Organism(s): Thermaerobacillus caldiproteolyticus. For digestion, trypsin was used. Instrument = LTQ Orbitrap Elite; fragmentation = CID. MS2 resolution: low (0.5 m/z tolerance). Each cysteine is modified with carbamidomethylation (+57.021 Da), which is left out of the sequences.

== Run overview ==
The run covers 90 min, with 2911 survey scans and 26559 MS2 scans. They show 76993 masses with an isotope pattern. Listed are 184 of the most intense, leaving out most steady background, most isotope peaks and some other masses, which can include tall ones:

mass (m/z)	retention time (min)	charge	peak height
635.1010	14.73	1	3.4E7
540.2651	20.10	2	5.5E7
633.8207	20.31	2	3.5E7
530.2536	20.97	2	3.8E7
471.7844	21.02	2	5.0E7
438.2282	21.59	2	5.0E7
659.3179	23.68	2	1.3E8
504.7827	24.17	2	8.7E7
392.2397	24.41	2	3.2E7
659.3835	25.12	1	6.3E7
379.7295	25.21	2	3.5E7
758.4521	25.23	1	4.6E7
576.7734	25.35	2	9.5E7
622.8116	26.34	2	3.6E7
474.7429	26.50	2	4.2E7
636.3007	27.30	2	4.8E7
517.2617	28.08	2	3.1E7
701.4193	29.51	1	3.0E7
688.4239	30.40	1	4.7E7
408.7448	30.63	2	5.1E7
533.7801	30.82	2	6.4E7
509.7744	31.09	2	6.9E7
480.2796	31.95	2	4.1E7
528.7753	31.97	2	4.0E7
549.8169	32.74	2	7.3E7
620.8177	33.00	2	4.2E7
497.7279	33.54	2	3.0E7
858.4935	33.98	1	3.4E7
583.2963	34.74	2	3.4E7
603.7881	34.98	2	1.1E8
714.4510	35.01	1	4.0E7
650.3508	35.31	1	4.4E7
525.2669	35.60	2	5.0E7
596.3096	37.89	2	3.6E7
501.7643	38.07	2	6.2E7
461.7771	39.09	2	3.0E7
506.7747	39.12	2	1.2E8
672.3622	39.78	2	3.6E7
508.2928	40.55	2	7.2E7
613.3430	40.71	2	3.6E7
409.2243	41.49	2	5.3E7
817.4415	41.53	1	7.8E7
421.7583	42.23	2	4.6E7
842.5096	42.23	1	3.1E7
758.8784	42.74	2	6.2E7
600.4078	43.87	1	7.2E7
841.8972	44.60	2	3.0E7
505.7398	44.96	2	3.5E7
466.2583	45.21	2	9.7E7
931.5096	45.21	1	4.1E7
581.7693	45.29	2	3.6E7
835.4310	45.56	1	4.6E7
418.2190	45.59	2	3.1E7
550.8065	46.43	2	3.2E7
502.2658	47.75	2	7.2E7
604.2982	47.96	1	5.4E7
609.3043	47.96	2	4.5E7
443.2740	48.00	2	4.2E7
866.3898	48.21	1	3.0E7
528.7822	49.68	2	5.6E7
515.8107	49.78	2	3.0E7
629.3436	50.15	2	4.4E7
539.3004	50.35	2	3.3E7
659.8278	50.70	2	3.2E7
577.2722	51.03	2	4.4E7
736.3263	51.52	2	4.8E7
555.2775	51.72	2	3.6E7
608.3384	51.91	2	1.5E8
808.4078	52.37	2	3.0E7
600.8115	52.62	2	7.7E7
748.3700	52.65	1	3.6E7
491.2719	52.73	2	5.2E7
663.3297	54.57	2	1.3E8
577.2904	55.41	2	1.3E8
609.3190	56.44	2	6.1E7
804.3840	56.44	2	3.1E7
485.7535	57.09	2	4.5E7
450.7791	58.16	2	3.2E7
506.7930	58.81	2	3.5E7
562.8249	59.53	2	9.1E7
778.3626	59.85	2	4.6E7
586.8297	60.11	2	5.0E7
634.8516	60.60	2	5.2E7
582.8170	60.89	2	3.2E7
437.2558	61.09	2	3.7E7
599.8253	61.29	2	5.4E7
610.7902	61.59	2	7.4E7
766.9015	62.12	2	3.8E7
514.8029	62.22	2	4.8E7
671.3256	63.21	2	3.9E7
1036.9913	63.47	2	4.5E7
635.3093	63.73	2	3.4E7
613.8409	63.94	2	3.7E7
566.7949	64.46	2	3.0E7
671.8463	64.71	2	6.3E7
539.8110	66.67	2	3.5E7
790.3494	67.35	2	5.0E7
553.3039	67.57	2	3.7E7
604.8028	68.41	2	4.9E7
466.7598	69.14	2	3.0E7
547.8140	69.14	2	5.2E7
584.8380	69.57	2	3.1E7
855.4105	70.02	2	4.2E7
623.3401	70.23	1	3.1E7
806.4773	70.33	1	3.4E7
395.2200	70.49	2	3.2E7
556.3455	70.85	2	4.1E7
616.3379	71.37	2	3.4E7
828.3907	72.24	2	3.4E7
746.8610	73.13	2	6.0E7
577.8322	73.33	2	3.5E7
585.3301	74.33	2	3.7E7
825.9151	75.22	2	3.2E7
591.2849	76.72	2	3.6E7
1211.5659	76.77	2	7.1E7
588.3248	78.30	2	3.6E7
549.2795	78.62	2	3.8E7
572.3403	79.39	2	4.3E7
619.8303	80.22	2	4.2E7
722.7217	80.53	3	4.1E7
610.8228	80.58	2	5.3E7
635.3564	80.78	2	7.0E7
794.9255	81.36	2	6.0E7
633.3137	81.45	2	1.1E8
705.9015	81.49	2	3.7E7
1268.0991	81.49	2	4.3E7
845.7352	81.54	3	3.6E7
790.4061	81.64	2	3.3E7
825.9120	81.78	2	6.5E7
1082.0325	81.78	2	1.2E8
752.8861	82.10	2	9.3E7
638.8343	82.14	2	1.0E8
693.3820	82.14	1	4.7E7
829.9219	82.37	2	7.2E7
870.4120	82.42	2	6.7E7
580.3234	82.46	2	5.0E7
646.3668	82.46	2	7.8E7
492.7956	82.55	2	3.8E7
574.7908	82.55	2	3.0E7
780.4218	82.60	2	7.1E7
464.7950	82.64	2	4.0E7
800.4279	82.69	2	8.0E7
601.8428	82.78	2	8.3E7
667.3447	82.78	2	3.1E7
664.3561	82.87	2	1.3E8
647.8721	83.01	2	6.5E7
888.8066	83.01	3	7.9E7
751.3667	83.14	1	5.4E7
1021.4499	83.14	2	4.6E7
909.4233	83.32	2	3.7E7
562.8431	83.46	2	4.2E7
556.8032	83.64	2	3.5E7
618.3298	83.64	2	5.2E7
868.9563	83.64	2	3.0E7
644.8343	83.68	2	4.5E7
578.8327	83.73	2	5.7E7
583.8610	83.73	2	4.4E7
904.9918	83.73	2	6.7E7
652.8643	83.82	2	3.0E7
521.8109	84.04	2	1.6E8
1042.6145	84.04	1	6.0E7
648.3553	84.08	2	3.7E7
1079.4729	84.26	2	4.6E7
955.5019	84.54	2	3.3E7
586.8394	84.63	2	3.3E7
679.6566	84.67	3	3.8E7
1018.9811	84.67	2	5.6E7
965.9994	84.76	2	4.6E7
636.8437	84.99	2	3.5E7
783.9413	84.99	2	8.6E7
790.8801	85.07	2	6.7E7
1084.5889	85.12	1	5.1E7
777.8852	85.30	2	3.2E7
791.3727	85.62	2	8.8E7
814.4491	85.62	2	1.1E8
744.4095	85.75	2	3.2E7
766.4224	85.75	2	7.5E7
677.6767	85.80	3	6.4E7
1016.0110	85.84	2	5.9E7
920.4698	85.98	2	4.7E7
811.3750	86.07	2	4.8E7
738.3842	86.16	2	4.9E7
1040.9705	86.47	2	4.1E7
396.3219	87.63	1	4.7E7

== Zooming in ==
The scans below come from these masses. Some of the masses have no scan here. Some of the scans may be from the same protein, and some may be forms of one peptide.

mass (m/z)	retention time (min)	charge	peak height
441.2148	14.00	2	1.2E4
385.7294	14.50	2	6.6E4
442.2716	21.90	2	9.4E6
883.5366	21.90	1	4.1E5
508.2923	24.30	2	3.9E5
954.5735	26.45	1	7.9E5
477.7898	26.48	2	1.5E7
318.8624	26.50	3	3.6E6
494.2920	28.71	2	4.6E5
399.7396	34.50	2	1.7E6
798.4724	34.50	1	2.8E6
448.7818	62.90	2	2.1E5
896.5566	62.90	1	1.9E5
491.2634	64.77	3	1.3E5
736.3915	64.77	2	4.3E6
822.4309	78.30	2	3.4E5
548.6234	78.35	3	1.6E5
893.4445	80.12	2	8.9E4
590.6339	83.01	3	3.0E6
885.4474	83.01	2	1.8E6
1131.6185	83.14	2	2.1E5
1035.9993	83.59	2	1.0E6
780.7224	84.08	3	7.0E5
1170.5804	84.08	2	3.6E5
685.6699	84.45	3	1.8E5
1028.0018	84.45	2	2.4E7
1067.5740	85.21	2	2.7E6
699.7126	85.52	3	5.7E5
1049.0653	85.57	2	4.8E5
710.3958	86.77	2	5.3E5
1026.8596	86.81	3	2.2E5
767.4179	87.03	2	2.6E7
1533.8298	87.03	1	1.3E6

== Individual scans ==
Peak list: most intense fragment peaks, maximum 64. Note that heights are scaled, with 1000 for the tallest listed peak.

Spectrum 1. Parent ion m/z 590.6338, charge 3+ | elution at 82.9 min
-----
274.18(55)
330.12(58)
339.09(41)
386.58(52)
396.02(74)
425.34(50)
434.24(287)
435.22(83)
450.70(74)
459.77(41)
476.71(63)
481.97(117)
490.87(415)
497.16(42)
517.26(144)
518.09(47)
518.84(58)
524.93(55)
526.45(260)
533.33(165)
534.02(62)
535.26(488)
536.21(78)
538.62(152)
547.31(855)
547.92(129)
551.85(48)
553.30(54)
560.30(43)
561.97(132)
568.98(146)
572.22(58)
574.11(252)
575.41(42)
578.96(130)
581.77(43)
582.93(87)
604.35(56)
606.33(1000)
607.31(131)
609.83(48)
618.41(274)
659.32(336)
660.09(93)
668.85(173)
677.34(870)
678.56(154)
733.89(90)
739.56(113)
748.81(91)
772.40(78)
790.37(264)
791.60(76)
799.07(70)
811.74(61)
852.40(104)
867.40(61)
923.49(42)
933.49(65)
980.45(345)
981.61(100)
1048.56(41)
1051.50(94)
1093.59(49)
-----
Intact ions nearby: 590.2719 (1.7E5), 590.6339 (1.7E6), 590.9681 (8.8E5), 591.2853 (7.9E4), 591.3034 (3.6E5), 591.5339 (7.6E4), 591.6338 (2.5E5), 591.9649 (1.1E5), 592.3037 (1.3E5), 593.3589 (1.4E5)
Ions assigned: {"y5": 606.33, "y6": 677.34, "b9++": 547.31, "y4": 535.26, "b8++": 490.87, "b8": 980.45, "y6-H2O": 659.32, "y3": 434.24, "b11++": 618.41, "y7": 790.37, "b12++": 668.85, "y4-H2O": 517.26, "y5 M+1": 607.31, "b8-H2O++": 481.97, "b7": 852.40, "b8 M+1": 981.61, "b13++": 748.81, "b10++": 582.93, "y3 M+1": 435.22, "y7-H2O": 772.40, "y4 M+1": 536.21, "y2": 274.18, "b9": 1093.59, "y4-H2O M+1": 518.09, "y8++": 459.77}
Possible peptides:
1. IMHMPELQIAATCVR	99%
Protein: Aspartate-semialdehyde dehydrogenase (asd, A0A7W0BXE3, Thermaerobacillus caldiproteolyticus)

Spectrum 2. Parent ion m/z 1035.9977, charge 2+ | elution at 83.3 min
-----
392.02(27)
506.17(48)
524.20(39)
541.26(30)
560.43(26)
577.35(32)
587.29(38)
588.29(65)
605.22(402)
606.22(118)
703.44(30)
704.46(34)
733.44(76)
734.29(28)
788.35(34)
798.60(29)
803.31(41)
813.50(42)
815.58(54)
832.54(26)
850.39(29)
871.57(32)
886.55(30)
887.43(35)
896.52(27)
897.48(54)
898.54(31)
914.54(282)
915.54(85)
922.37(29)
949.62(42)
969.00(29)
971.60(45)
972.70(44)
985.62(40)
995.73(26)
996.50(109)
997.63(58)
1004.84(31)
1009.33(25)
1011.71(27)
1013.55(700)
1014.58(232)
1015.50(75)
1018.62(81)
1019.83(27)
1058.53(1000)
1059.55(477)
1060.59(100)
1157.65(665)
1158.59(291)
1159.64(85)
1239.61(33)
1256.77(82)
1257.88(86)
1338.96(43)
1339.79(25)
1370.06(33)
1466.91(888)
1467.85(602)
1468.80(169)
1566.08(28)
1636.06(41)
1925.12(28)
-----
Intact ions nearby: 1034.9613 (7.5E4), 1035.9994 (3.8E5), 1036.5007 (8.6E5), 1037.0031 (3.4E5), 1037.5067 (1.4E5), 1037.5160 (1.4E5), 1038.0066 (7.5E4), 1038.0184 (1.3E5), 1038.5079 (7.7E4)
Ions assigned: {"y9": 1058.53, "y13": 1466.91, "b9": 1013.55, "y10": 1157.65, "y13 M+1": 1467.85, "y9 M+1": 1059.55, "b5": 605.22, "y10 M+1": 1158.59, "b8": 914.54, "b9 M+1": 1014.58, "b5 M+1": 606.22, "b9-NH3": 996.50, "b8 M+1": 915.54, "y11": 1256.77, "y6": 733.44, "b5-NH3": 588.29, "b9-NH3 M+1": 997.63, "b8-NH3": 897.48, "b4": 506.17, "a9": 985.62, "b5-H2O": 587.29, "a5": 577.35, "b8-NH3 M+1": 898.54, "a8": 886.55, "b17": 1925.12, "y6 M+1": 734.29, "b8-H2O": 896.52, "y7": 832.54}
Possible peptides:
1. M[Oxidation]DENVPLVVPEVNEEDVK	99%
Protein: Aspartate-semialdehyde dehydrogenase (asd, A0A7W0BXE3, Thermaerobacillus caldiproteolyticus)

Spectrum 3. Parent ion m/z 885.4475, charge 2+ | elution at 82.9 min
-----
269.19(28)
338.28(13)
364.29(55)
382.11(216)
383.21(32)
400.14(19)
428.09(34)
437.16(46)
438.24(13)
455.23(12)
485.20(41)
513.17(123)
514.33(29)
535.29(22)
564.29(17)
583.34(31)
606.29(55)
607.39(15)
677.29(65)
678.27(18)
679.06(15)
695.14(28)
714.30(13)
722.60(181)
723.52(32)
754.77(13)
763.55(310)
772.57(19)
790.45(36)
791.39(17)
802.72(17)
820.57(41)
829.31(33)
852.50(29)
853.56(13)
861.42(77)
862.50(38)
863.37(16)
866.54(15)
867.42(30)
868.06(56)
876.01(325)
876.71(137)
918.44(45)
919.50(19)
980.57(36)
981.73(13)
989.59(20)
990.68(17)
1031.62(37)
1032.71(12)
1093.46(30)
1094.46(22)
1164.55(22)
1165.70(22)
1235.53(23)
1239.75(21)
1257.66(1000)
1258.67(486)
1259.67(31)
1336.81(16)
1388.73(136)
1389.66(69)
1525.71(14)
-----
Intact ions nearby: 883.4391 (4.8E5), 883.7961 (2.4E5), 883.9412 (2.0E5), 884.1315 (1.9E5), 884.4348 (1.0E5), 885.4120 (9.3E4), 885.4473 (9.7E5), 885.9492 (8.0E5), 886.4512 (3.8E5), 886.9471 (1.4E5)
The same neutral mass as scan 1, at another charge and at about the same time. Recurring here: that scan's b7, b8, b9, y4, y5, y6 and y7.
Ions assigned: {"y11": 1257.66, "y11 M+1": 1258.67, "prec-H2O++": 876.01, "y13++": 763.55, "b3": 382.11, "y12": 1388.73, "b4": 513.17, "y12 M+1": 1389.66, "y6": 677.29, "b3-H2O": 364.29, "y5": 606.29, "y8": 918.44, "a4": 485.20, "y9": 1031.62, "b8": 980.57, "y7": 790.45, "b3 M+1": 383.21, "b9": 1093.46, "b7": 852.50, "b4 M+1": 514.33, "b11": 1235.53, "y4": 535.29, "b10": 1164.55, "b9 M+1": 1094.46, "y11-H2O": 1239.75, "y8 M+1": 919.50, "y6 M+1": 678.27, "y7 M+1": 791.39, "y5 M+1": 607.39, "b7 M+1": 853.56, "b8 M+1": 981.73, "y9 M+1": 1032.71}
Possible peptides:
1. IMHMPELQIAATCVR	99%
Protein: Aspartate-semialdehyde dehydrogenase (asd, A0A7W0BXE3, Thermaerobacillus caldiproteolyticus)

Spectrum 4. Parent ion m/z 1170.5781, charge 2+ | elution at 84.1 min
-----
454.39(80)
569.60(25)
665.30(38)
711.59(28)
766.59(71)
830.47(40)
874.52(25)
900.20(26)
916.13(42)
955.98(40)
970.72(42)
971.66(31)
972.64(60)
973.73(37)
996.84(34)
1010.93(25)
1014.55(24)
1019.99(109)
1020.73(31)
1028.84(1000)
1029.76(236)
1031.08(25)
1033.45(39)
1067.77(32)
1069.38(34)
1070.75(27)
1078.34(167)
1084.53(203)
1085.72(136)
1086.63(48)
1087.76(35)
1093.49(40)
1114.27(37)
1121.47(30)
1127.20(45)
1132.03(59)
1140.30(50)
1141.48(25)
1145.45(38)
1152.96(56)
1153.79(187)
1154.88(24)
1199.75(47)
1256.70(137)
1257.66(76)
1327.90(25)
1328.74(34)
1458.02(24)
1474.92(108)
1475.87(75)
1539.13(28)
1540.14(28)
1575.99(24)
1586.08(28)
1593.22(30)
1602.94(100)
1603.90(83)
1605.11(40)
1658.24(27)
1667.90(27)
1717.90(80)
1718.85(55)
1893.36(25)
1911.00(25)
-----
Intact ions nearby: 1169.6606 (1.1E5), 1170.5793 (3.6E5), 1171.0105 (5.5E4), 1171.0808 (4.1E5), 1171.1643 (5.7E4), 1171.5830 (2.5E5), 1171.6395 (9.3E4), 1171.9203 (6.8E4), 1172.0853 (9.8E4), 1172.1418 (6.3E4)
Ions assigned: {"y17++": 1028.84, "y9": 1084.53, "y18++": 1078.34, "b11": 1256.70, "y9 M+1": 1085.72, "y17-H2O++": 1019.99, "y12": 1474.92, "y13": 1602.94, "y13 M+1": 1603.90, "y14": 1717.90, "b11 M+1": 1257.66, "y12 M+1": 1475.87, "y6": 766.59, "y14 M+1": 1718.85, "y10": 1199.75, "y8": 970.72, "y15++": 916.13, "b9-NH3": 996.84, "y9-NH3": 1067.77, "y8 M+1": 971.66, "y11": 1327.90}
Possible peptides:
1. NAVPQIDKFQDNGFTFEEIK	99%
Protein: Aspartate-semialdehyde dehydrogenase (asd, A0A7W0BXE3, Thermaerobacillus caldiproteolyticus)

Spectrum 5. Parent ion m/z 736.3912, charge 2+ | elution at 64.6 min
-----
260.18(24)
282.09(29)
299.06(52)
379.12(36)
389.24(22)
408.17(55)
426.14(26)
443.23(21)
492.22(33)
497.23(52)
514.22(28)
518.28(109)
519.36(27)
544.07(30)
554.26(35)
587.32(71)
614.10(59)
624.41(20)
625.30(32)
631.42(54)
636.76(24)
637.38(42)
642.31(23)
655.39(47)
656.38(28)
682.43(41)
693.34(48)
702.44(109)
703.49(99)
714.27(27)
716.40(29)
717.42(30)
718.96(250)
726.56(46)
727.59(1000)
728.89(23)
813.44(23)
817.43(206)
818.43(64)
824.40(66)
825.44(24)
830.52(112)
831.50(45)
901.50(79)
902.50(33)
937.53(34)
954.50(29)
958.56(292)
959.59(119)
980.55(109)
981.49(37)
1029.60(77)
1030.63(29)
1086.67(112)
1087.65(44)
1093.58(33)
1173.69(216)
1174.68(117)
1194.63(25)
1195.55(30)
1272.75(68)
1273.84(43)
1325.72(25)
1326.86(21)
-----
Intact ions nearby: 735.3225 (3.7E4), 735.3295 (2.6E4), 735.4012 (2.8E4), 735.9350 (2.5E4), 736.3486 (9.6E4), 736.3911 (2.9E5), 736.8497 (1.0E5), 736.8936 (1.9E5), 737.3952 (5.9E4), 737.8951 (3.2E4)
Ions assigned: {"prec-H2O++": 727.59, "y9": 958.56, "y12": 1173.69, "y9 M+1": 959.59, "y12 M+1": 1174.68, "y11": 1086.67, "y7": 830.52, "y6": 702.44, "y4": 518.28, "y8": 901.50, "y10": 1029.60, "y12++": 587.32, "y13": 1272.75, "b10-NH3": 824.40, "y5": 631.42, "b6-NH3": 497.23, "b3": 299.06, "y7 M+1": 831.50, "y11 M+1": 1087.65, "y13 M+1": 1273.84, "b7-NH3": 554.26, "b11-NH3": 937.53, "y8 M+1": 902.50, "b8-NH3": 625.30, "b13-NH3": 1195.55, "b3-NH3": 282.09, "b11": 954.50, "y10 M+1": 1030.63, "b6": 514.22, "y4 M+1": 519.36, "b13-H2O": 1194.63, "y2": 260.18, "b10-NH3 M+1": 825.44, "b8": 642.31, "y3": 389.24, "b5": 443.23, "b8-H2O": 624.41}
Possible peptides:
1. QAVSGAGAQAIEELK	99%
Protein: Aspartate-semialdehyde dehydrogenase (asd, A0A7W0BXE3, Thermaerobacillus caldiproteolyticus)

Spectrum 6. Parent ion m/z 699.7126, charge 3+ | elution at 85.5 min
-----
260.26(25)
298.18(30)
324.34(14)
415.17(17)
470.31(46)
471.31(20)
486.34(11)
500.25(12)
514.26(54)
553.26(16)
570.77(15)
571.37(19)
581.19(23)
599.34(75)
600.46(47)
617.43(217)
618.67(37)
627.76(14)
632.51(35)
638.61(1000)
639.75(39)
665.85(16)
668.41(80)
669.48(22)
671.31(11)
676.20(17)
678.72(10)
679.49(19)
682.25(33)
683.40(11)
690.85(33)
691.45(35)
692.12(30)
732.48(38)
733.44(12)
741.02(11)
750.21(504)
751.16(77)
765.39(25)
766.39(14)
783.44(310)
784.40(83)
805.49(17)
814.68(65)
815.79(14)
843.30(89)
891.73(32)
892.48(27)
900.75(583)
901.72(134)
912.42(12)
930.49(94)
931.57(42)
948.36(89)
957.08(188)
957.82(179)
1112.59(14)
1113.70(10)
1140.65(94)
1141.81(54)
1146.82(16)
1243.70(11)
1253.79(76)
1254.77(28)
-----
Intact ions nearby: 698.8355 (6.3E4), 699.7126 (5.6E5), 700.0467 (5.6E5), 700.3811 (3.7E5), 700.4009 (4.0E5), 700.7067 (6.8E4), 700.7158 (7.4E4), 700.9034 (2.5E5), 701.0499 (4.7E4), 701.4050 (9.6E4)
Ions assigned: {"y17+++": 638.61, "y16++": 900.75, "y13++": 750.21, "y17++": 957.08, "y17-H2O++ or y17-NH3++": 948.36, "y15++ or b8": 843.30, "a7": 668.41, "b6": 599.34, "b5": 470.31, "b3": 298.18}
Possible peptides:
1. AILN[Deamidated]GEPFTPEILPVKSDR	75%
Protein: Aspartate-semialdehyde dehydrogenase (asd, A0A7W0BXE3, Thermaerobacillus caldiproteolyticus), if the peptide is right

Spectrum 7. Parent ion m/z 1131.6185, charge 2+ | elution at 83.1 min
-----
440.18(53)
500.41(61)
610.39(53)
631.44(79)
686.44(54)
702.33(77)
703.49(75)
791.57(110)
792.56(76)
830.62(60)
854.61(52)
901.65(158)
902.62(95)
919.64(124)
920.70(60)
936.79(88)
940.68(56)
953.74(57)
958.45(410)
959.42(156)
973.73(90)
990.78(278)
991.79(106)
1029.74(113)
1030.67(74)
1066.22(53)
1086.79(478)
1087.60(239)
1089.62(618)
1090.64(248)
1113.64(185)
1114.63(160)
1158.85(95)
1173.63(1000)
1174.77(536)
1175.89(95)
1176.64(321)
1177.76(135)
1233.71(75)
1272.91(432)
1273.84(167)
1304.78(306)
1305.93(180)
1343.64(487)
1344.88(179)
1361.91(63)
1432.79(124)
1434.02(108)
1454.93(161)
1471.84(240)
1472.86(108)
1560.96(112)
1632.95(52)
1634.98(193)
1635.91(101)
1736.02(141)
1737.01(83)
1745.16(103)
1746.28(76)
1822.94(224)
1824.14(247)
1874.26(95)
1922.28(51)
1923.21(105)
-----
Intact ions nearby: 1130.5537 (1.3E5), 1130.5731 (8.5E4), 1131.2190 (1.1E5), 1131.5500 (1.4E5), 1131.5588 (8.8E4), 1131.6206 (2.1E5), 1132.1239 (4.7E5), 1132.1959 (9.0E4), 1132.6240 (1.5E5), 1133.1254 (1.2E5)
Relative to scan 5, this peptide measures about 790.45 Da heavier. Shared peaks include that scan's y5, y6, y7, y9, y10, y11, y12 and y13. Shifted by that mass: that scan's b3 to 1089.62 (b10 here), b5 to 1233.71 (b12 here), b6 to 1304.78 (b13 here), b8 to 1432.79 (b15 here), b11 to 1745.16 (b18 here).
Ions assigned: {"y12": 1173.63, "b10": 1089.62, "y12 M+1": 1174.77, "y14": 1343.64, "y11": 1086.79, "y13": 1272.91, "y9": 958.45, "b11": 1176.64, "b13": 1304.78, "b9": 990.78, "b10 M+1": 1090.64, "y15": 1471.84, "y11 M+1": 1087.60, "y18": 1822.94, "y16": 1634.98, "b13 M+1": 1305.93, "y13 M+1": 1273.84, "y15-NH3": 1454.93, "y8 or b8-H2O": 901.65, "y9 M+1": 959.42, "y17": 1736.02, "b11 M+1": 1177.76, "b8": 919.64, "b15": 1432.79, "y10": 1029.74, "b16": 1560.96, "b7": 791.57, "y15 M+1": 1472.86, "b9 M+1": 991.79, "b18": 1745.16, "y16 M+1": 1635.91, "b19": 1874.26, "b11-H2O": 1158.85, "b9-NH3": 973.73, "y17 M+1": 1737.01, "y5": 631.44, "y6": 702.33, "b18 M+1": 1746.28, "b12": 1233.71, "y10 M+1": 1030.67, "b14": 1361.91, "y4-H2O": 500.41, "y7": 830.62, "b8 M+1": 920.70, "y9-H2O": 940.68, "b4": 440.18, "b6-H2O": 610.39, "y19": 1922.28}
Possible peptides:
1. KVIVSTYQAVSGAGAQAIEELK	99%
Protein: Aspartate-semialdehyde dehydrogenase (asd, A0A7W0BXE3, Thermaerobacillus caldiproteolyticus)

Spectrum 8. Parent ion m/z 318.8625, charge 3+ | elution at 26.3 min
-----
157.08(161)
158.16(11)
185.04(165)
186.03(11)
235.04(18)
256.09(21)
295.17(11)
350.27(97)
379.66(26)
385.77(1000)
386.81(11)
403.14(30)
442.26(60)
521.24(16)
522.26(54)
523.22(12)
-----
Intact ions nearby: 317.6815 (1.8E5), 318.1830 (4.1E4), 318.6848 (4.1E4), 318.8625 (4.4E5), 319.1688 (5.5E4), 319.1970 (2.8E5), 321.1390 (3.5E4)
Ions assigned: {"y7++": 385.77, "b2": 185.04, "a2 or y1-H2O": 157.08, "y6++": 350.27, "y8++": 442.26, "b3": 256.09}
Possible peptides:
1. ALAPEAVKR	90%
Protein: Aspartate-semialdehyde dehydrogenase (asd, A0A7W0BXE3, Thermaerobacillus caldiproteolyticus)

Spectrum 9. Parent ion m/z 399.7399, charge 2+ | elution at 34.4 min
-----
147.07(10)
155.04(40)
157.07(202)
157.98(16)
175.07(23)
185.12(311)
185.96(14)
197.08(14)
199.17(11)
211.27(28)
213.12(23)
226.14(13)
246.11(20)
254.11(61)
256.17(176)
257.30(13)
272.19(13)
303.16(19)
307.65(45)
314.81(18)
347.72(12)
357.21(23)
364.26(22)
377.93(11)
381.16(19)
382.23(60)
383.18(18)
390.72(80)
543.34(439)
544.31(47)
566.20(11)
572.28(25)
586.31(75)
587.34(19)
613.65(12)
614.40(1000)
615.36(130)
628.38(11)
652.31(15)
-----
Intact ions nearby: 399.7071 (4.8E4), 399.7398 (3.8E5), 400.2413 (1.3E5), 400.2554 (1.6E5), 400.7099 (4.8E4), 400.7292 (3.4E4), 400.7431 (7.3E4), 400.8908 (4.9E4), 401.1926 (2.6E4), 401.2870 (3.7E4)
Compared with scan 8, this peptide measures about 156.10 Da lighter. Recurring here: scan 8's b2 and b3. Shifted by that mass, divided by the ion's charge: scan 8's y7++ to 307.65 (y6++ here), y8++ to 364.26 (y7++ here).
Ions assigned: {"y6": 614.40, "y5": 543.34, "b2": 185.12, "a2": 157.07, "b3": 256.17, "y6 M+1": 615.36, "prec-H2O++": 390.72, "y5 M+1": 544.31, "y6++": 307.65, "y7++": 364.26}
Possible peptides:
1. ALAPEAVK	85%
Protein: Aspartate-semialdehyde dehydrogenase (asd, A0A7W0BXE3, Thermaerobacillus caldiproteolyticus)

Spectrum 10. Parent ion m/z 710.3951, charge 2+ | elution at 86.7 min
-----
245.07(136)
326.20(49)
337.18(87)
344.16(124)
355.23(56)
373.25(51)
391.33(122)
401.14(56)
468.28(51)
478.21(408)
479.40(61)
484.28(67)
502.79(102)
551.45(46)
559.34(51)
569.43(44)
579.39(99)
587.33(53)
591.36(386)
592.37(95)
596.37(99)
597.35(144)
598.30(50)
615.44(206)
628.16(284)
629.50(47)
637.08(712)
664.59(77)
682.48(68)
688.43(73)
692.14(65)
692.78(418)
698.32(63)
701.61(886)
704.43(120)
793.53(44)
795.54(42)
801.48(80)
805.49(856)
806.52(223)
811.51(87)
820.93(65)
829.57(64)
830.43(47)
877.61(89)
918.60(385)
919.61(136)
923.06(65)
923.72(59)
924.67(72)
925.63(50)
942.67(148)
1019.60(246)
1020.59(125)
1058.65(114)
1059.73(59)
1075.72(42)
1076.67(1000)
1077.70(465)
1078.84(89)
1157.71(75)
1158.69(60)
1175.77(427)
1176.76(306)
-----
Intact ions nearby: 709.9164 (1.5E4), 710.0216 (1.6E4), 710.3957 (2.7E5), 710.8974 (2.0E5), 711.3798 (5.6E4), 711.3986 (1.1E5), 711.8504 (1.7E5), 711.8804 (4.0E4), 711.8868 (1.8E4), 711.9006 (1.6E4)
Ions assigned: {"y10": 1076.67, "prec-H2O++": 701.61, "y7": 805.49, "y12++": 637.08, "y10 M+1": 1077.70, "y11": 1175.77, "y4": 478.21, "y5": 591.36, "y8": 918.60, "y11 M+1": 1176.76, "y9": 1019.60, "y7 M+1": 806.52, "b6": 615.44, "b9": 942.67, "b6-H2O": 597.35, "b2": 245.07, "y8 M+1": 919.61, "y9 M+1": 1020.59, "b3": 344.16, "y3": 391.33, "y6": 704.43, "y10-H2O": 1058.65, "y11-H2O++": 579.39, "y5 M+1": 592.37, "b8-H2O": 811.51, "y11-H2O": 1157.71, "a7": 688.43, "b9-H2O": 924.67, "b5-H2O": 484.28, "b8": 829.57, "y4 M+1": 479.40, "y10-H2O M+1": 1059.73, "b4": 401.14, "b6-H2O M+1": 598.30, "b3-H2O": 326.20}
Possible peptides:
1. FPVGTLTLLSSER	99%
Protein: Aspartate-semialdehyde dehydrogenase (asd, A0A7W0BXE3, Thermaerobacillus caldiproteolyticus)

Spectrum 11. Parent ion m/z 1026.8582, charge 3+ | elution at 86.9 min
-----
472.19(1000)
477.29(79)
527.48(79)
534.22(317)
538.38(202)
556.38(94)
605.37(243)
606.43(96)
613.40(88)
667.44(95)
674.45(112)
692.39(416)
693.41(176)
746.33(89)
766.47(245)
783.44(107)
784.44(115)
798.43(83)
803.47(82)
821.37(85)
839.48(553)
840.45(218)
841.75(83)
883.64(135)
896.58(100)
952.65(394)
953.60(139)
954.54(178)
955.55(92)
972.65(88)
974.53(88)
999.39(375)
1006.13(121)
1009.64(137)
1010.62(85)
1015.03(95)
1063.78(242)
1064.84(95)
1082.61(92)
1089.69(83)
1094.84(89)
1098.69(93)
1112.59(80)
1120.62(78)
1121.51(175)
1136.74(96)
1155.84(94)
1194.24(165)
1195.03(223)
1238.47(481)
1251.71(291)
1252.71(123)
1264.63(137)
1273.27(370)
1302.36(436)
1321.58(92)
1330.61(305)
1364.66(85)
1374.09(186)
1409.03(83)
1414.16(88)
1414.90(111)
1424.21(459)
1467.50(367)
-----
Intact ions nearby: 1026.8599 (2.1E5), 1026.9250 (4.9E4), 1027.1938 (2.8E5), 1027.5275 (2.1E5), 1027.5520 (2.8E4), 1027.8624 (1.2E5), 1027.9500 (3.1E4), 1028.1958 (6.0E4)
Ions assigned: {"y9": 839.48, "y8": 692.39, "y10": 952.65, "y20++": 999.39, "b24++": 1273.27, "y6": 534.22, "b26++": 1330.61, "y13": 1251.71, "y7": 605.37, "y9 M+1": 840.45, "b9": 954.54, "y8 M+1": 693.41, "b22++": 1194.24, "y10 M+1": 953.60, "y13 M+1": 1252.71, "b7": 784.44, "y7 M+1": 606.43, "y12": 1136.74, "y22++": 1098.69, "b9 M+1": 955.55, "b10": 1082.61, "y5": 477.29, "b21++": 1120.62}
Possible peptides:
1. GQEIEVQVAKPESFEGVDIALFSAGGSVSK	90%
Protein: Aspartate-semialdehyde dehydrogenase (asd, A0A7W0BXE3, Thermaerobacillus caldiproteolyticus)

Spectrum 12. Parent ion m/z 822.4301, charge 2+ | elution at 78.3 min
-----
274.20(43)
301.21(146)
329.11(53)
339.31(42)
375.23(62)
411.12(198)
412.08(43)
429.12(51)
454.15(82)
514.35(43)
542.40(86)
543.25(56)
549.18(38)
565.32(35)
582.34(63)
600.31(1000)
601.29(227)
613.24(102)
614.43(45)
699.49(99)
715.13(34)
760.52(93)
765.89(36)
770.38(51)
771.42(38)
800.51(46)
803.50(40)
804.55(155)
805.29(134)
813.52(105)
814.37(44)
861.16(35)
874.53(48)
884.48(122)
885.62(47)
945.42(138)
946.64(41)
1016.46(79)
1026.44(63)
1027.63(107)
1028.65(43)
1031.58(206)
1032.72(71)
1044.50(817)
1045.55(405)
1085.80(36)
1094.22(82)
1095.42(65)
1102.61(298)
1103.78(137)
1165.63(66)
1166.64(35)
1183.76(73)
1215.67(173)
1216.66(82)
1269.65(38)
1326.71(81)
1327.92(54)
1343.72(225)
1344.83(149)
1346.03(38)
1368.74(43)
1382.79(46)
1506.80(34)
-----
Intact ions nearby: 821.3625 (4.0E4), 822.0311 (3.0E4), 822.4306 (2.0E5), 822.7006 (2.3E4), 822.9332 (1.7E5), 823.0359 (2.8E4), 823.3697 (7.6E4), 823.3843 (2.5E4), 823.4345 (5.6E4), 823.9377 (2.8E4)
Ions assigned: {"y5": 600.31, "b9": 1044.50, "b9 M+1": 1045.55, "y10": 1102.61, "y5 M+1": 601.29, "y12": 1343.72, "y9": 1031.58, "b3-H2O": 411.12, "y11": 1215.67, "y12 M+1": 1344.83, "b2": 301.21, "b8": 945.42, "y10 M+1": 1103.78, "y8": 884.48, "prec-H2O++": 813.52, "b5": 613.24, "y6": 699.49, "b6": 760.52, "b4": 542.40, "y11 M+1": 1216.66, "y12-NH3": 1326.71, "a9": 1016.46, "y9 M+1": 1032.72, "y5-H2O": 582.34, "b9-H2O": 1026.44, "y3": 375.23, "b3": 429.12, "y7": 770.38, "b7": 874.53, "y8 M+1": 885.62, "b12": 1382.79, "b5 M+1": 614.43, "a4": 514.35, "b11": 1269.65, "y13": 1506.80}
Possible peptides:
1. HYQIAFNAVPQIDK	99%
Protein: Aspartate-semialdehyde dehydrogenase (asd, A0A7W0BXE3, Thermaerobacillus caldiproteolyticus)

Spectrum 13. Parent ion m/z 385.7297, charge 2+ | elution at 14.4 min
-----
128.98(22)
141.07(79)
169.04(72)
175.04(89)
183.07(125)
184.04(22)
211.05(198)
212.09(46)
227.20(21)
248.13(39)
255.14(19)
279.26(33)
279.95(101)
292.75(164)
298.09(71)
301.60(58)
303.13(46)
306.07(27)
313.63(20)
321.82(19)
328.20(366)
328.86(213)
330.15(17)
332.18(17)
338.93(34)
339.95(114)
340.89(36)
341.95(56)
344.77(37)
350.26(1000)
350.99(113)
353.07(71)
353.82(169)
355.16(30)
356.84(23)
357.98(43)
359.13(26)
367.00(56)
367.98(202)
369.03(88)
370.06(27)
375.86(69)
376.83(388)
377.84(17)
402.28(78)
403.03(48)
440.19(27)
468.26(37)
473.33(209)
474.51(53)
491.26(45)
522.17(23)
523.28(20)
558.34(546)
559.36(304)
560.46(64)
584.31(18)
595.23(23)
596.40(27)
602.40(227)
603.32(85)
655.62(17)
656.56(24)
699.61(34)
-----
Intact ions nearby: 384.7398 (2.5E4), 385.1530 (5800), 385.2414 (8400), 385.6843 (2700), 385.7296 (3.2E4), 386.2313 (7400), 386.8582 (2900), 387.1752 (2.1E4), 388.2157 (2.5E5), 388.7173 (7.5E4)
Ions assigned: {"y6++": 350.26, "prec-H2O++": 376.83, "y5": 602.40, "y4": 473.33, "y5-H2O++": 292.75, "b3-H2O": 279.95, "y1": 175.04, "y5 M+1": 603.32, "a2": 141.07, "y3": 402.28, "b2": 169.04, "b3": 298.09, "y4 M+1": 474.51, "y2": 303.13, "b5": 468.26, "b6": 596.40, "a5": 440.19, "y5-H2O": 584.31}
Possible peptides:
1. APEAVKR	99%
Protein: Aspartate-semialdehyde dehydrogenase (asd, A0A7W0BXE3, Thermaerobacillus caldiproteolyticus)

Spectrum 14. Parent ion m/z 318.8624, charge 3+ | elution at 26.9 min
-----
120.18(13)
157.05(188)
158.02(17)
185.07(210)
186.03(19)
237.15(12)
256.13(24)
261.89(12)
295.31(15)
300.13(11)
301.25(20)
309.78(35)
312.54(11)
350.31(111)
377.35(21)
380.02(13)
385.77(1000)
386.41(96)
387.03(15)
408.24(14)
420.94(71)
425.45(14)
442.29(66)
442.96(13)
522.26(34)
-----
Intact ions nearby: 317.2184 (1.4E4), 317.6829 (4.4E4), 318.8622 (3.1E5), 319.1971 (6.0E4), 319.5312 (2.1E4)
The same precursor as scan 8. Shared peaks include scan 8's b2, b3, y6++, y7++ and y8++.
Ions assigned: {"y7++": 385.77, "b2": 185.07, "a2 or y1-H2O": 157.05, "y6++": 350.31, "y8++": 442.29, "b3": 256.13}
Possible peptides:
1. ALAPEAVKR	99%
Protein: Aspartate-semialdehyde dehydrogenase (asd, A0A7W0BXE3, Thermaerobacillus caldiproteolyticus)

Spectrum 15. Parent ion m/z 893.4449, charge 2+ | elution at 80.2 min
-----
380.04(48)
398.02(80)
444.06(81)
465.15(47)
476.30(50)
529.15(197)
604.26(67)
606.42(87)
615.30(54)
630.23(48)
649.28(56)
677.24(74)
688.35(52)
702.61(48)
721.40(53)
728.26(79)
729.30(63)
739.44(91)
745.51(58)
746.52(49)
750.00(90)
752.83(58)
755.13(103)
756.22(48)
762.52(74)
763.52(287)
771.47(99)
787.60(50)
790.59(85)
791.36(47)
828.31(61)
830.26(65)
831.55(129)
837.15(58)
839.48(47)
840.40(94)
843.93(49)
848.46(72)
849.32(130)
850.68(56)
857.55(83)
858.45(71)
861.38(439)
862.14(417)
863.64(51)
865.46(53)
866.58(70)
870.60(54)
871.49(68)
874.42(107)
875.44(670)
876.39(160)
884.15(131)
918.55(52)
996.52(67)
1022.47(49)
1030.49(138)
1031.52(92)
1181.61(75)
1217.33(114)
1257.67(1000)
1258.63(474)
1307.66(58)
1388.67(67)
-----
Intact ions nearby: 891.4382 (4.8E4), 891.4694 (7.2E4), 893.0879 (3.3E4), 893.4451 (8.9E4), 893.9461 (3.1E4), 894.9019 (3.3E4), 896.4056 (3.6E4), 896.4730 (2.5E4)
Against scan 3, the neutral mass is about 15.99 Da heavier. Shared peaks include scan 3's y5, y6, y7, y8, y11, y12 and y13++. Moved by the same mass: that scan's b3 to 398.02, b4 to 529.15, b8 to 996.52.
Ions assigned: {"y11": 1257.67, "y11 M+1": 1258.63, "y13++": 763.52, "b4": 529.15, "prec-H2O++": 884.15, "b6": 755.13, "a7": 840.40, "y5": 606.42, "y7": 790.59, "b3": 398.02, "y6": 677.24, "y12": 1388.67, "b8": 996.52, "y8": 918.55, "b6 M+1": 756.22, "b3-H2O": 380.04}
Possible peptides:
1. IM[Oxidation]HMPELQIAATCVR	95%
Protein: Aspartate-semialdehyde dehydrogenase (asd, A0A7W0BXE3, Thermaerobacillus caldiproteolyticus)

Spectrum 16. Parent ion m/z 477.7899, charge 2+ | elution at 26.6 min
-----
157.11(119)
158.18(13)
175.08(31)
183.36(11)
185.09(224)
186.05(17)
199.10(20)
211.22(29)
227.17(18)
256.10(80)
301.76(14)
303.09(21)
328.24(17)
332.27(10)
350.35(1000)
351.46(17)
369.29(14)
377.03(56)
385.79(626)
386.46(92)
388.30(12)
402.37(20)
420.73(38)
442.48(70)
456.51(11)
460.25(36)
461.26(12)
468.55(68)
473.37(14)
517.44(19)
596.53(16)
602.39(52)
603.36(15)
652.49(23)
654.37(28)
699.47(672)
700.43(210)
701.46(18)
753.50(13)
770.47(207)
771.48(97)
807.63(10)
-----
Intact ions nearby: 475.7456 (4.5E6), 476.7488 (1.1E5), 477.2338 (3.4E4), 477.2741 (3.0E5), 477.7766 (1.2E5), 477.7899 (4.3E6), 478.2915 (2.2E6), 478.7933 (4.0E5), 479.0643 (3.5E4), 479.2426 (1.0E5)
Same neutral mass as scan 14, in a different charge state and at about the same time. The peaks in common include scan 14's b2, b3, y6++, y7++ and y8++.
Ions assigned: {"y6++": 350.35, "y6": 699.47, "y7++": 385.79, "b2": 185.09, "y6 M+1": 700.43, "y7": 770.47, "a2 or y1-H2O": 157.11, "y7 M+1": 771.48, "b3": 256.10, "y8++": 442.48, "y5": 602.39, "y1": 175.08, "b7": 652.49, "y2": 303.09, "y3": 402.37, "y5 M+1": 603.36}
Possible peptides:
1. ALAPEAVKR	99%
Protein: Aspartate-semialdehyde dehydrogenase (asd, A0A7W0BXE3, Thermaerobacillus caldiproteolyticus)

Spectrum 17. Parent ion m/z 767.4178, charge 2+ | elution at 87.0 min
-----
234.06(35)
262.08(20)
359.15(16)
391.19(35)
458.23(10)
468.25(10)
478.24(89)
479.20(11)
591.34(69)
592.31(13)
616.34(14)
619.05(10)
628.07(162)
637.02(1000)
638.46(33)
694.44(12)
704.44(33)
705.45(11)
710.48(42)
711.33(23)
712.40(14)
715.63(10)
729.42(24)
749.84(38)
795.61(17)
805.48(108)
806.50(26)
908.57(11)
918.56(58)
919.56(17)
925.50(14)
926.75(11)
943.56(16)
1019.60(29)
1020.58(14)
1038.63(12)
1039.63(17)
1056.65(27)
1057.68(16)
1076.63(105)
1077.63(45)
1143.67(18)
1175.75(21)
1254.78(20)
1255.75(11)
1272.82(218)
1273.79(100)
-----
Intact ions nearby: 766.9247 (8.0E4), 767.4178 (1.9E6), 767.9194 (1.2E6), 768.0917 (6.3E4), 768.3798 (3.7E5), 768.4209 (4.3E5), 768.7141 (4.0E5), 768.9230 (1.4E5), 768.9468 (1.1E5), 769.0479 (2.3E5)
Compared with scan 10, this peptide measures about 114.05 Da heavier. Shared peaks include that scan's y5, y6, y7, y8, y9, y10, y11 and y12++. Moved by the same mass: that scan's b6 to 729.42 (b7 here), b8 to 943.56 (b9 here), b9 to 1056.65 (b10 here).
Ions assigned: {"y12++": 637.02, "y12": 1272.82, "y12-H2O++": 628.07, "y7": 805.48, "y10": 1076.63, "y12 M+1": 1273.79, "y4": 478.24, "y5": 591.34, "y8": 918.56, "y10 M+1": 1077.63, "y13++": 710.48, "a2": 234.06, "y3": 391.19, "y6": 704.44, "y9": 1019.60, "b10": 1056.65, "y7 M+1": 806.50, "b7": 729.42, "y11": 1175.75, "y12-H2O": 1254.78, "b11": 1143.67, "y8 M+1": 919.56, "b9": 943.56, "b10 M+1": 1057.68, "y9 M+1": 1020.58, "y5 M+1": 592.31, "y4 M+1": 479.20, "y6 M+1": 705.45}
Possible peptides:
1. NFPVGTLTLLSSER	99%
Protein: Aspartate-semialdehyde dehydrogenase (asd, A0A7W0BXE3, Thermaerobacillus caldiproteolyticus)

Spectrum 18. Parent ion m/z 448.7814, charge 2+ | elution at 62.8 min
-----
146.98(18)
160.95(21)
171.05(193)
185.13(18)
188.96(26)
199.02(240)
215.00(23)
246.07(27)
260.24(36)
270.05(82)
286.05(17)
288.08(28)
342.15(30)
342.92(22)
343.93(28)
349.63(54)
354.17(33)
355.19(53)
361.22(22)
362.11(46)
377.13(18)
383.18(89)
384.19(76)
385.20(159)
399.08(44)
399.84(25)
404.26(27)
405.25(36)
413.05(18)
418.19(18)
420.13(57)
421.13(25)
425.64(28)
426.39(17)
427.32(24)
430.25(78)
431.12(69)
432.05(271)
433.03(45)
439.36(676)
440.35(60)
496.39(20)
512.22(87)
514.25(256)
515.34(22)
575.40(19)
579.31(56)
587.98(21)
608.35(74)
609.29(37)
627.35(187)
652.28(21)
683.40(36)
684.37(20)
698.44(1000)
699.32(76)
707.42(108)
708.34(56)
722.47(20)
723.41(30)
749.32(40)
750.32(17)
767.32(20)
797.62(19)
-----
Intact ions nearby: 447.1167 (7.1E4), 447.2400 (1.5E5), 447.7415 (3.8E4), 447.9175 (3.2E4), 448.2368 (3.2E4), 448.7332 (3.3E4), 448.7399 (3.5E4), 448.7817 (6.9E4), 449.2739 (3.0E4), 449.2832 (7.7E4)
Ions assigned: {"y6": 698.44, "prec-H2O++": 439.36, "y4": 514.25, "b2": 199.02, "a2": 171.05, "y5": 627.35, "y3": 385.20, "b4": 383.18, "b5": 512.22, "b3": 270.05, "y6 M+1": 699.32, "y6++": 349.63, "a4": 355.19, "y2": 288.08, "y4 M+1": 515.34}
Possible peptides:
1. VVALEPIR	99%
Protein: Aspartate-semialdehyde dehydrogenase (asd, A0A7W0BXE3, Thermaerobacillus caldiproteolyticus)

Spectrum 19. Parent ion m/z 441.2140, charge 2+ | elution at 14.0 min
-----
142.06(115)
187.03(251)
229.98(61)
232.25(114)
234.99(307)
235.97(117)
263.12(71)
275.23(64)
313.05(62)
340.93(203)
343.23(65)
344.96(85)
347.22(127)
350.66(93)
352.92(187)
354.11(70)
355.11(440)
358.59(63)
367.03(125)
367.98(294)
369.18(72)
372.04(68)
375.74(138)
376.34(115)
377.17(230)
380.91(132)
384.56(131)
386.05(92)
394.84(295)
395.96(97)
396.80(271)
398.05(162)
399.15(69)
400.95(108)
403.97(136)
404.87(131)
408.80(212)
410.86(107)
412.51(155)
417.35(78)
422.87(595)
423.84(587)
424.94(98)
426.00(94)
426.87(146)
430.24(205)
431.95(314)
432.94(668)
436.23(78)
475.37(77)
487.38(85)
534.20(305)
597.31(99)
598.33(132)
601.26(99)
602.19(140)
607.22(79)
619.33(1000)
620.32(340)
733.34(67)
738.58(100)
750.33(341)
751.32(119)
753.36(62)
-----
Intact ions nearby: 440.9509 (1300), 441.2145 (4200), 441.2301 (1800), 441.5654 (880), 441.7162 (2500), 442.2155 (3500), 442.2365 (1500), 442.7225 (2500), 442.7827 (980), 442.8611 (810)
Ions assigned: {"y5": 619.33, "y6": 750.33, "y5 M+1": 620.32, "prec-H2O++": 431.95, "a2": 234.99, "b3": 377.17, "y6++": 375.74, "y6 M+1": 751.32, "y3": 376.34, "b5": 607.22, "b2": 263.12, "y6-NH3": 733.34, "y2": 275.23}
Possible peptides:
1. MMNETKK	90%
Protein: Aspartate-semialdehyde dehydrogenase (asd, A0A7W0BXE3, Thermaerobacillus caldiproteolyticus)

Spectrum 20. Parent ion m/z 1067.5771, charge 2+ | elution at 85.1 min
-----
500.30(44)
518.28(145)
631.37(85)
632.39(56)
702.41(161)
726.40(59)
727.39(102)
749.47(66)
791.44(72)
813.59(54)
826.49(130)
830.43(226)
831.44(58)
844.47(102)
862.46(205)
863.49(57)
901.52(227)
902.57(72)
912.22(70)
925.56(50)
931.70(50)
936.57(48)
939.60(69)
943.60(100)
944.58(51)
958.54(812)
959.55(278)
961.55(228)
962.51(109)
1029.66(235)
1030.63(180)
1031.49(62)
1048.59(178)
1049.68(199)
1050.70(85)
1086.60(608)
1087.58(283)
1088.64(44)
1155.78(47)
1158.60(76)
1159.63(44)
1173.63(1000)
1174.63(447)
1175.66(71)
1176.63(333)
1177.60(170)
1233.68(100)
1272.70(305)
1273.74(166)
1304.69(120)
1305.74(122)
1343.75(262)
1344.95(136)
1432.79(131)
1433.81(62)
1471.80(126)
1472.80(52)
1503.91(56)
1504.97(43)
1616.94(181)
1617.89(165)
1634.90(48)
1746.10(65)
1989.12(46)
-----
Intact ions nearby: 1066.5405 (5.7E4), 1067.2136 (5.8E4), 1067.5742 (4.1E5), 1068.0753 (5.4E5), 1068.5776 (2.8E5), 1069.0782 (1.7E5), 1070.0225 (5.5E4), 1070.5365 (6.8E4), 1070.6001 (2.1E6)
Compared with scan 7, the neutral mass is about 128.08 Da lighter. The peaks in common include that scan's y9, y10, y11, y12, y13, y14, y15 and y16. Moved by the same mass: scan 7's b8 to 791.44 (b7 here), b9 to 862.46 (b8 here), b10 to 961.55 (b9 here), b11 to 1048.59 (b10 here), b13 to 1176.63 (b12 here).
Ions assigned: {"y12": 1173.63, "y9": 958.54, "y11": 1086.60, "y12 M+1": 1174.63, "b12": 1176.63, "y13": 1272.70, "y9 M+1": 959.55, "y14": 1343.75, "y10": 1029.66, "b9": 961.55, "y8": 901.52, "y7": 830.43, "b8": 862.46, "b17": 1616.94, "y10 M+1": 1030.63, "b10": 1048.59, "b12 M+1": 1177.60, "y13 M+1": 1273.74, "b17 M+1": 1617.89, "y6": 702.41, "y4": 518.28, "y14 M+1": 1344.95, "b15": 1432.79, "y15": 1471.80, "b14 M+1": 1305.74, "b14": 1304.69, "b9 M+1": 962.51, "b8-H2O": 844.47, "y15-H2O++": 727.39, "b9-H2O": 943.60, "b13": 1233.68, "y5": 631.37, "b12-H2O": 1158.60, "y8 M+1": 902.57, "b7": 791.44, "y18++": 912.22, "b18": 1746.10, "b15 M+1": 1433.81, "y7 M+1": 831.44, "b8 M+1": 863.49, "b16": 1503.91, "y7-NH3": 813.59, "y15 M+1": 1472.80, "y16": 1634.90, "b16 M+1": 1504.97}
Possible peptides:
1. VIVSTYQAVSGAGAQAIEELK	99%
Protein: Aspartate-semialdehyde dehydrogenase (asd, A0A7W0BXE3, Thermaerobacillus caldiproteolyticus)

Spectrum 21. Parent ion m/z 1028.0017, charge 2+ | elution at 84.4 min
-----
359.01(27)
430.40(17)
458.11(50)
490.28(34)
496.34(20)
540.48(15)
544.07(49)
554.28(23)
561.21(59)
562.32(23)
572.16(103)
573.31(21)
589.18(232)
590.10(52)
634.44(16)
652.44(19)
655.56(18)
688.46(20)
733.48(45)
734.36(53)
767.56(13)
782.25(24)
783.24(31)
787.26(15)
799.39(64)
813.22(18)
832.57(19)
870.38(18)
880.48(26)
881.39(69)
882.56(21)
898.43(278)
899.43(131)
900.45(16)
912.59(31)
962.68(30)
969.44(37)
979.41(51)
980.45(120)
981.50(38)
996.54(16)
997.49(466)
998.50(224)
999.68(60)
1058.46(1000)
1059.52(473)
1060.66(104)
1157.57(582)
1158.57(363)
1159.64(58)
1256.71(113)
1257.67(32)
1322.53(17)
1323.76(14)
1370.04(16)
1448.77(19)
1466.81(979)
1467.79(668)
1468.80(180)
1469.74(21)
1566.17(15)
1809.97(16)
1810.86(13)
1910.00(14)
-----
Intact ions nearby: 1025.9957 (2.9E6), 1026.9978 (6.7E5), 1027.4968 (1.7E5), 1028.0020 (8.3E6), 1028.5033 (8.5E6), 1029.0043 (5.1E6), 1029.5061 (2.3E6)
Relative to scan 2, this peptide measures about 15.99 Da lighter. Recurring here: that scan's y6, y9, y10, y11 and y13. Moved by the same mass: scan 2's b5 to 589.18, b8 to 898.43, b9 to 997.49.
Ions assigned: {"y9": 1058.46, "y13": 1466.81, "y13 M+1": 1467.79, "y10": 1157.57, "y9 M+1": 1059.52, "b9": 997.49, "y10 M+1": 1158.57, "b8": 898.43, "b5": 589.18, "b9 M+1": 998.50, "b8 M+1": 899.43, "b9-NH3": 980.45, "y11": 1256.71, "b5-NH3": 572.16, "b8-NH3": 881.39, "b7": 799.39, "a5": 561.21, "y13++": 734.36, "b5 M+1": 590.10, "b9-H2O": 979.41, "y6": 733.48, "b9-NH3 M+1": 981.50, "a9": 969.44, "y4": 490.28, "y11 M+1": 1257.67, "y17++": 962.68, "b8-H2O": 880.48, "b7-NH3": 782.25, "b5-NH3 M+1": 573.31, "b8-NH3 M+1": 882.56, "y13-H2O": 1448.77}
Possible peptides:
1. MDENVPLVVPEVNEEDVK	99%
Protein: Aspartate-semialdehyde dehydrogenase (asd, A0A7W0BXE3, Thermaerobacillus caldiproteolyticus)

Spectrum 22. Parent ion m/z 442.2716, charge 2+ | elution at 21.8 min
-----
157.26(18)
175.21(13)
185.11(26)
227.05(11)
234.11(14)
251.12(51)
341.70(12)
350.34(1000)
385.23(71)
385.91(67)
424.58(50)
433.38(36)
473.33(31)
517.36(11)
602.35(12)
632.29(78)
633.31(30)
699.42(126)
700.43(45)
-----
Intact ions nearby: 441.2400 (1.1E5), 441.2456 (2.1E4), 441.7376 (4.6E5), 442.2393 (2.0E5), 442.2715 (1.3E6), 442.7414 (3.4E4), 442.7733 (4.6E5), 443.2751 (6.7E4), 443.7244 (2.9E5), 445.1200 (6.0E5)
Relative to scan 16, this peptide measures about 71.04 Da lighter. Shared peaks include that scan's y1, y6, y6++ and y7++. Moved by the same mass: scan 16's b3 to 185.11 (b2 here).
Ions assigned: {"y6++": 350.34, "y6": 699.42, "y3-NH3": 385.23, "y7++": 385.91, "y6 M+1": 700.43, "prec-H2O++": 433.38, "y4": 473.33, "b2": 185.11, "y1": 175.21}
Possible peptides:
1. LAPEAVKR	99%
Protein: Aspartate-semialdehyde dehydrogenase (asd, A0A7W0BXE3, Thermaerobacillus caldiproteolyticus)

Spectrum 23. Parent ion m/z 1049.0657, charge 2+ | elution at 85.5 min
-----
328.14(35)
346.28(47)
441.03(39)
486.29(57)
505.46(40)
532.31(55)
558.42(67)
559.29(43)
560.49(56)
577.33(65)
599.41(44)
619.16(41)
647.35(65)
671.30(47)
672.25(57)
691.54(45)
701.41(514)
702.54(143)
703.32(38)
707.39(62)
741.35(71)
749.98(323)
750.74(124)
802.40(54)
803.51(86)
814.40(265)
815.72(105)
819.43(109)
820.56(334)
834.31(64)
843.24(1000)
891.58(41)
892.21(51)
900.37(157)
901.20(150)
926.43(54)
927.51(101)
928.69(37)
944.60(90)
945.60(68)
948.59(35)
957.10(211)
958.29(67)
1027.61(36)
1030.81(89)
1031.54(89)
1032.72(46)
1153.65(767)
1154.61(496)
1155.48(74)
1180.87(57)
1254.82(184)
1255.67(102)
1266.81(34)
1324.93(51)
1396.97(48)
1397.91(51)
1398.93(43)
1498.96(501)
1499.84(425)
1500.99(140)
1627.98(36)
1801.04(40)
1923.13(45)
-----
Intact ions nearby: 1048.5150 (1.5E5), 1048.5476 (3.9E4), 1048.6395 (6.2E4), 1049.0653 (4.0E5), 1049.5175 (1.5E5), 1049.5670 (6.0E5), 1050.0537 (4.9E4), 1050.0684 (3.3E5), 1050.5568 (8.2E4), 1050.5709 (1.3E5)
Ions assigned: {"b8 or y15++": 843.24, "y10": 1153.65, "y6": 701.41, "y13": 1498.96, "y10 M+1": 1154.61, "y13 M+1": 1499.84, "y13++": 749.98, "y7": 814.40, "y17++": 957.10, "y11": 1254.82, "y16++": 900.37, "y6 M+1": 702.54, "y11 M+1": 1255.67, "y8": 927.51, "b9": 944.60, "b9 M+1": 945.60, "y10++": 577.33, "b9-H2O": 926.43, "b13 M+1": 1397.91, "b13": 1396.97, "b18": 1923.13, "b6": 599.41, "y16-H2O++": 891.58, "y4": 505.46, "y8 M+1": 928.69, "y14": 1627.98, "b12-NH3": 1266.81}
Possible peptides:
1. AILN[Deamidated]GEPFTPEILPVKSDR	95%
Protein: Aspartate-semialdehyde dehydrogenase (asd, A0A7W0BXE3, Thermaerobacillus caldiproteolyticus)

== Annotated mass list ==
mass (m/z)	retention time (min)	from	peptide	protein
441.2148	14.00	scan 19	MMNETKK	asd
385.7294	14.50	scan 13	APEAVKR	asd
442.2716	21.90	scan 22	LAPEAVKR	asd
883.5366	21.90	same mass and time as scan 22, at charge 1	LAPEAVKR	asd
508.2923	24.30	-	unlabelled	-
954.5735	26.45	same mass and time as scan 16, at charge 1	ALAPEAVKR	asd
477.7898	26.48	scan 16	ALAPEAVKR	asd
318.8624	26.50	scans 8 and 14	ALAPEAVKR	asd
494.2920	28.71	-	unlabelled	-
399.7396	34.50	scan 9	ALAPEAVK	asd
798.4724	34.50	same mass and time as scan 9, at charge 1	ALAPEAVK	asd
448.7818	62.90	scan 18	VVALEPIR	asd
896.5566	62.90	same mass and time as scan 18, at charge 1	VVALEPIR	asd
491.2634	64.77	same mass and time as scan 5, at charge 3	QAVSGAGAQAIEELK	asd
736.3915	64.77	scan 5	QAVSGAGAQAIEELK	asd
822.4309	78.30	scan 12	HYQIAFNAVPQIDK	asd
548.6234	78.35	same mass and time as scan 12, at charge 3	HYQIAFNAVPQIDK	asd
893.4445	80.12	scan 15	IM[Oxidation]HMPELQIAATCVR	asd
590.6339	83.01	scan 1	IMHMPELQIAATCVR	asd
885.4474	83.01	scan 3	IMHMPELQIAATCVR	asd
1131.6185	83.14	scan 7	KVIVSTYQAVSGAGAQAIEELK	asd
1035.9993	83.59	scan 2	M[Oxidation]DENVPLVVPEVNEEDVK	asd
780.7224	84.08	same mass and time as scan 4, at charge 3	NAVPQIDKFQDNGFTFEEIK	asd
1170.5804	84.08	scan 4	NAVPQIDKFQDNGFTFEEIK	asd
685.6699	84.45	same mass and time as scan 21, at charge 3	MDENVPLVVPEVNEEDVK	asd
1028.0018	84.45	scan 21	MDENVPLVVPEVNEEDVK	asd
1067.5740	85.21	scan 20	VIVSTYQAVSGAGAQAIEELK	asd
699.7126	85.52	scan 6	AILN[Deamidated]GEPFTPEILPVKSDR (uncertain)	asd, if the peptide is right
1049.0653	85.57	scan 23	AILN[Deamidated]GEPFTPEILPVKSDR	asd
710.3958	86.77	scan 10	FPVGTLTLLSSER	asd
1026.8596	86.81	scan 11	GQEIEVQVAKPESFEGVDIALFSAGGSVSK	asd
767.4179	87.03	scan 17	NFPVGTLTLLSSER	asd
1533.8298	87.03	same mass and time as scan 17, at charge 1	NFPVGTLTLLSSER	asd

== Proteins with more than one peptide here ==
- Scans 1, 2, 3, 4, 5, 7, 8, 9, 10, 11, 12, 13, 14, 15, 16, 17, 18, 19, 20, 21, 22 and 23: 17 peptides of Aspartate-semialdehyde dehydrogenase (asd, A0A7W0BXE3, Thermaerobacillus caldiproteolyticus). These scans cover residues 29-42, 52-90, 103-120, 137-144, 151-172, 177-195 and 197-244 of its 348 residues. Scan 6 may belong here too.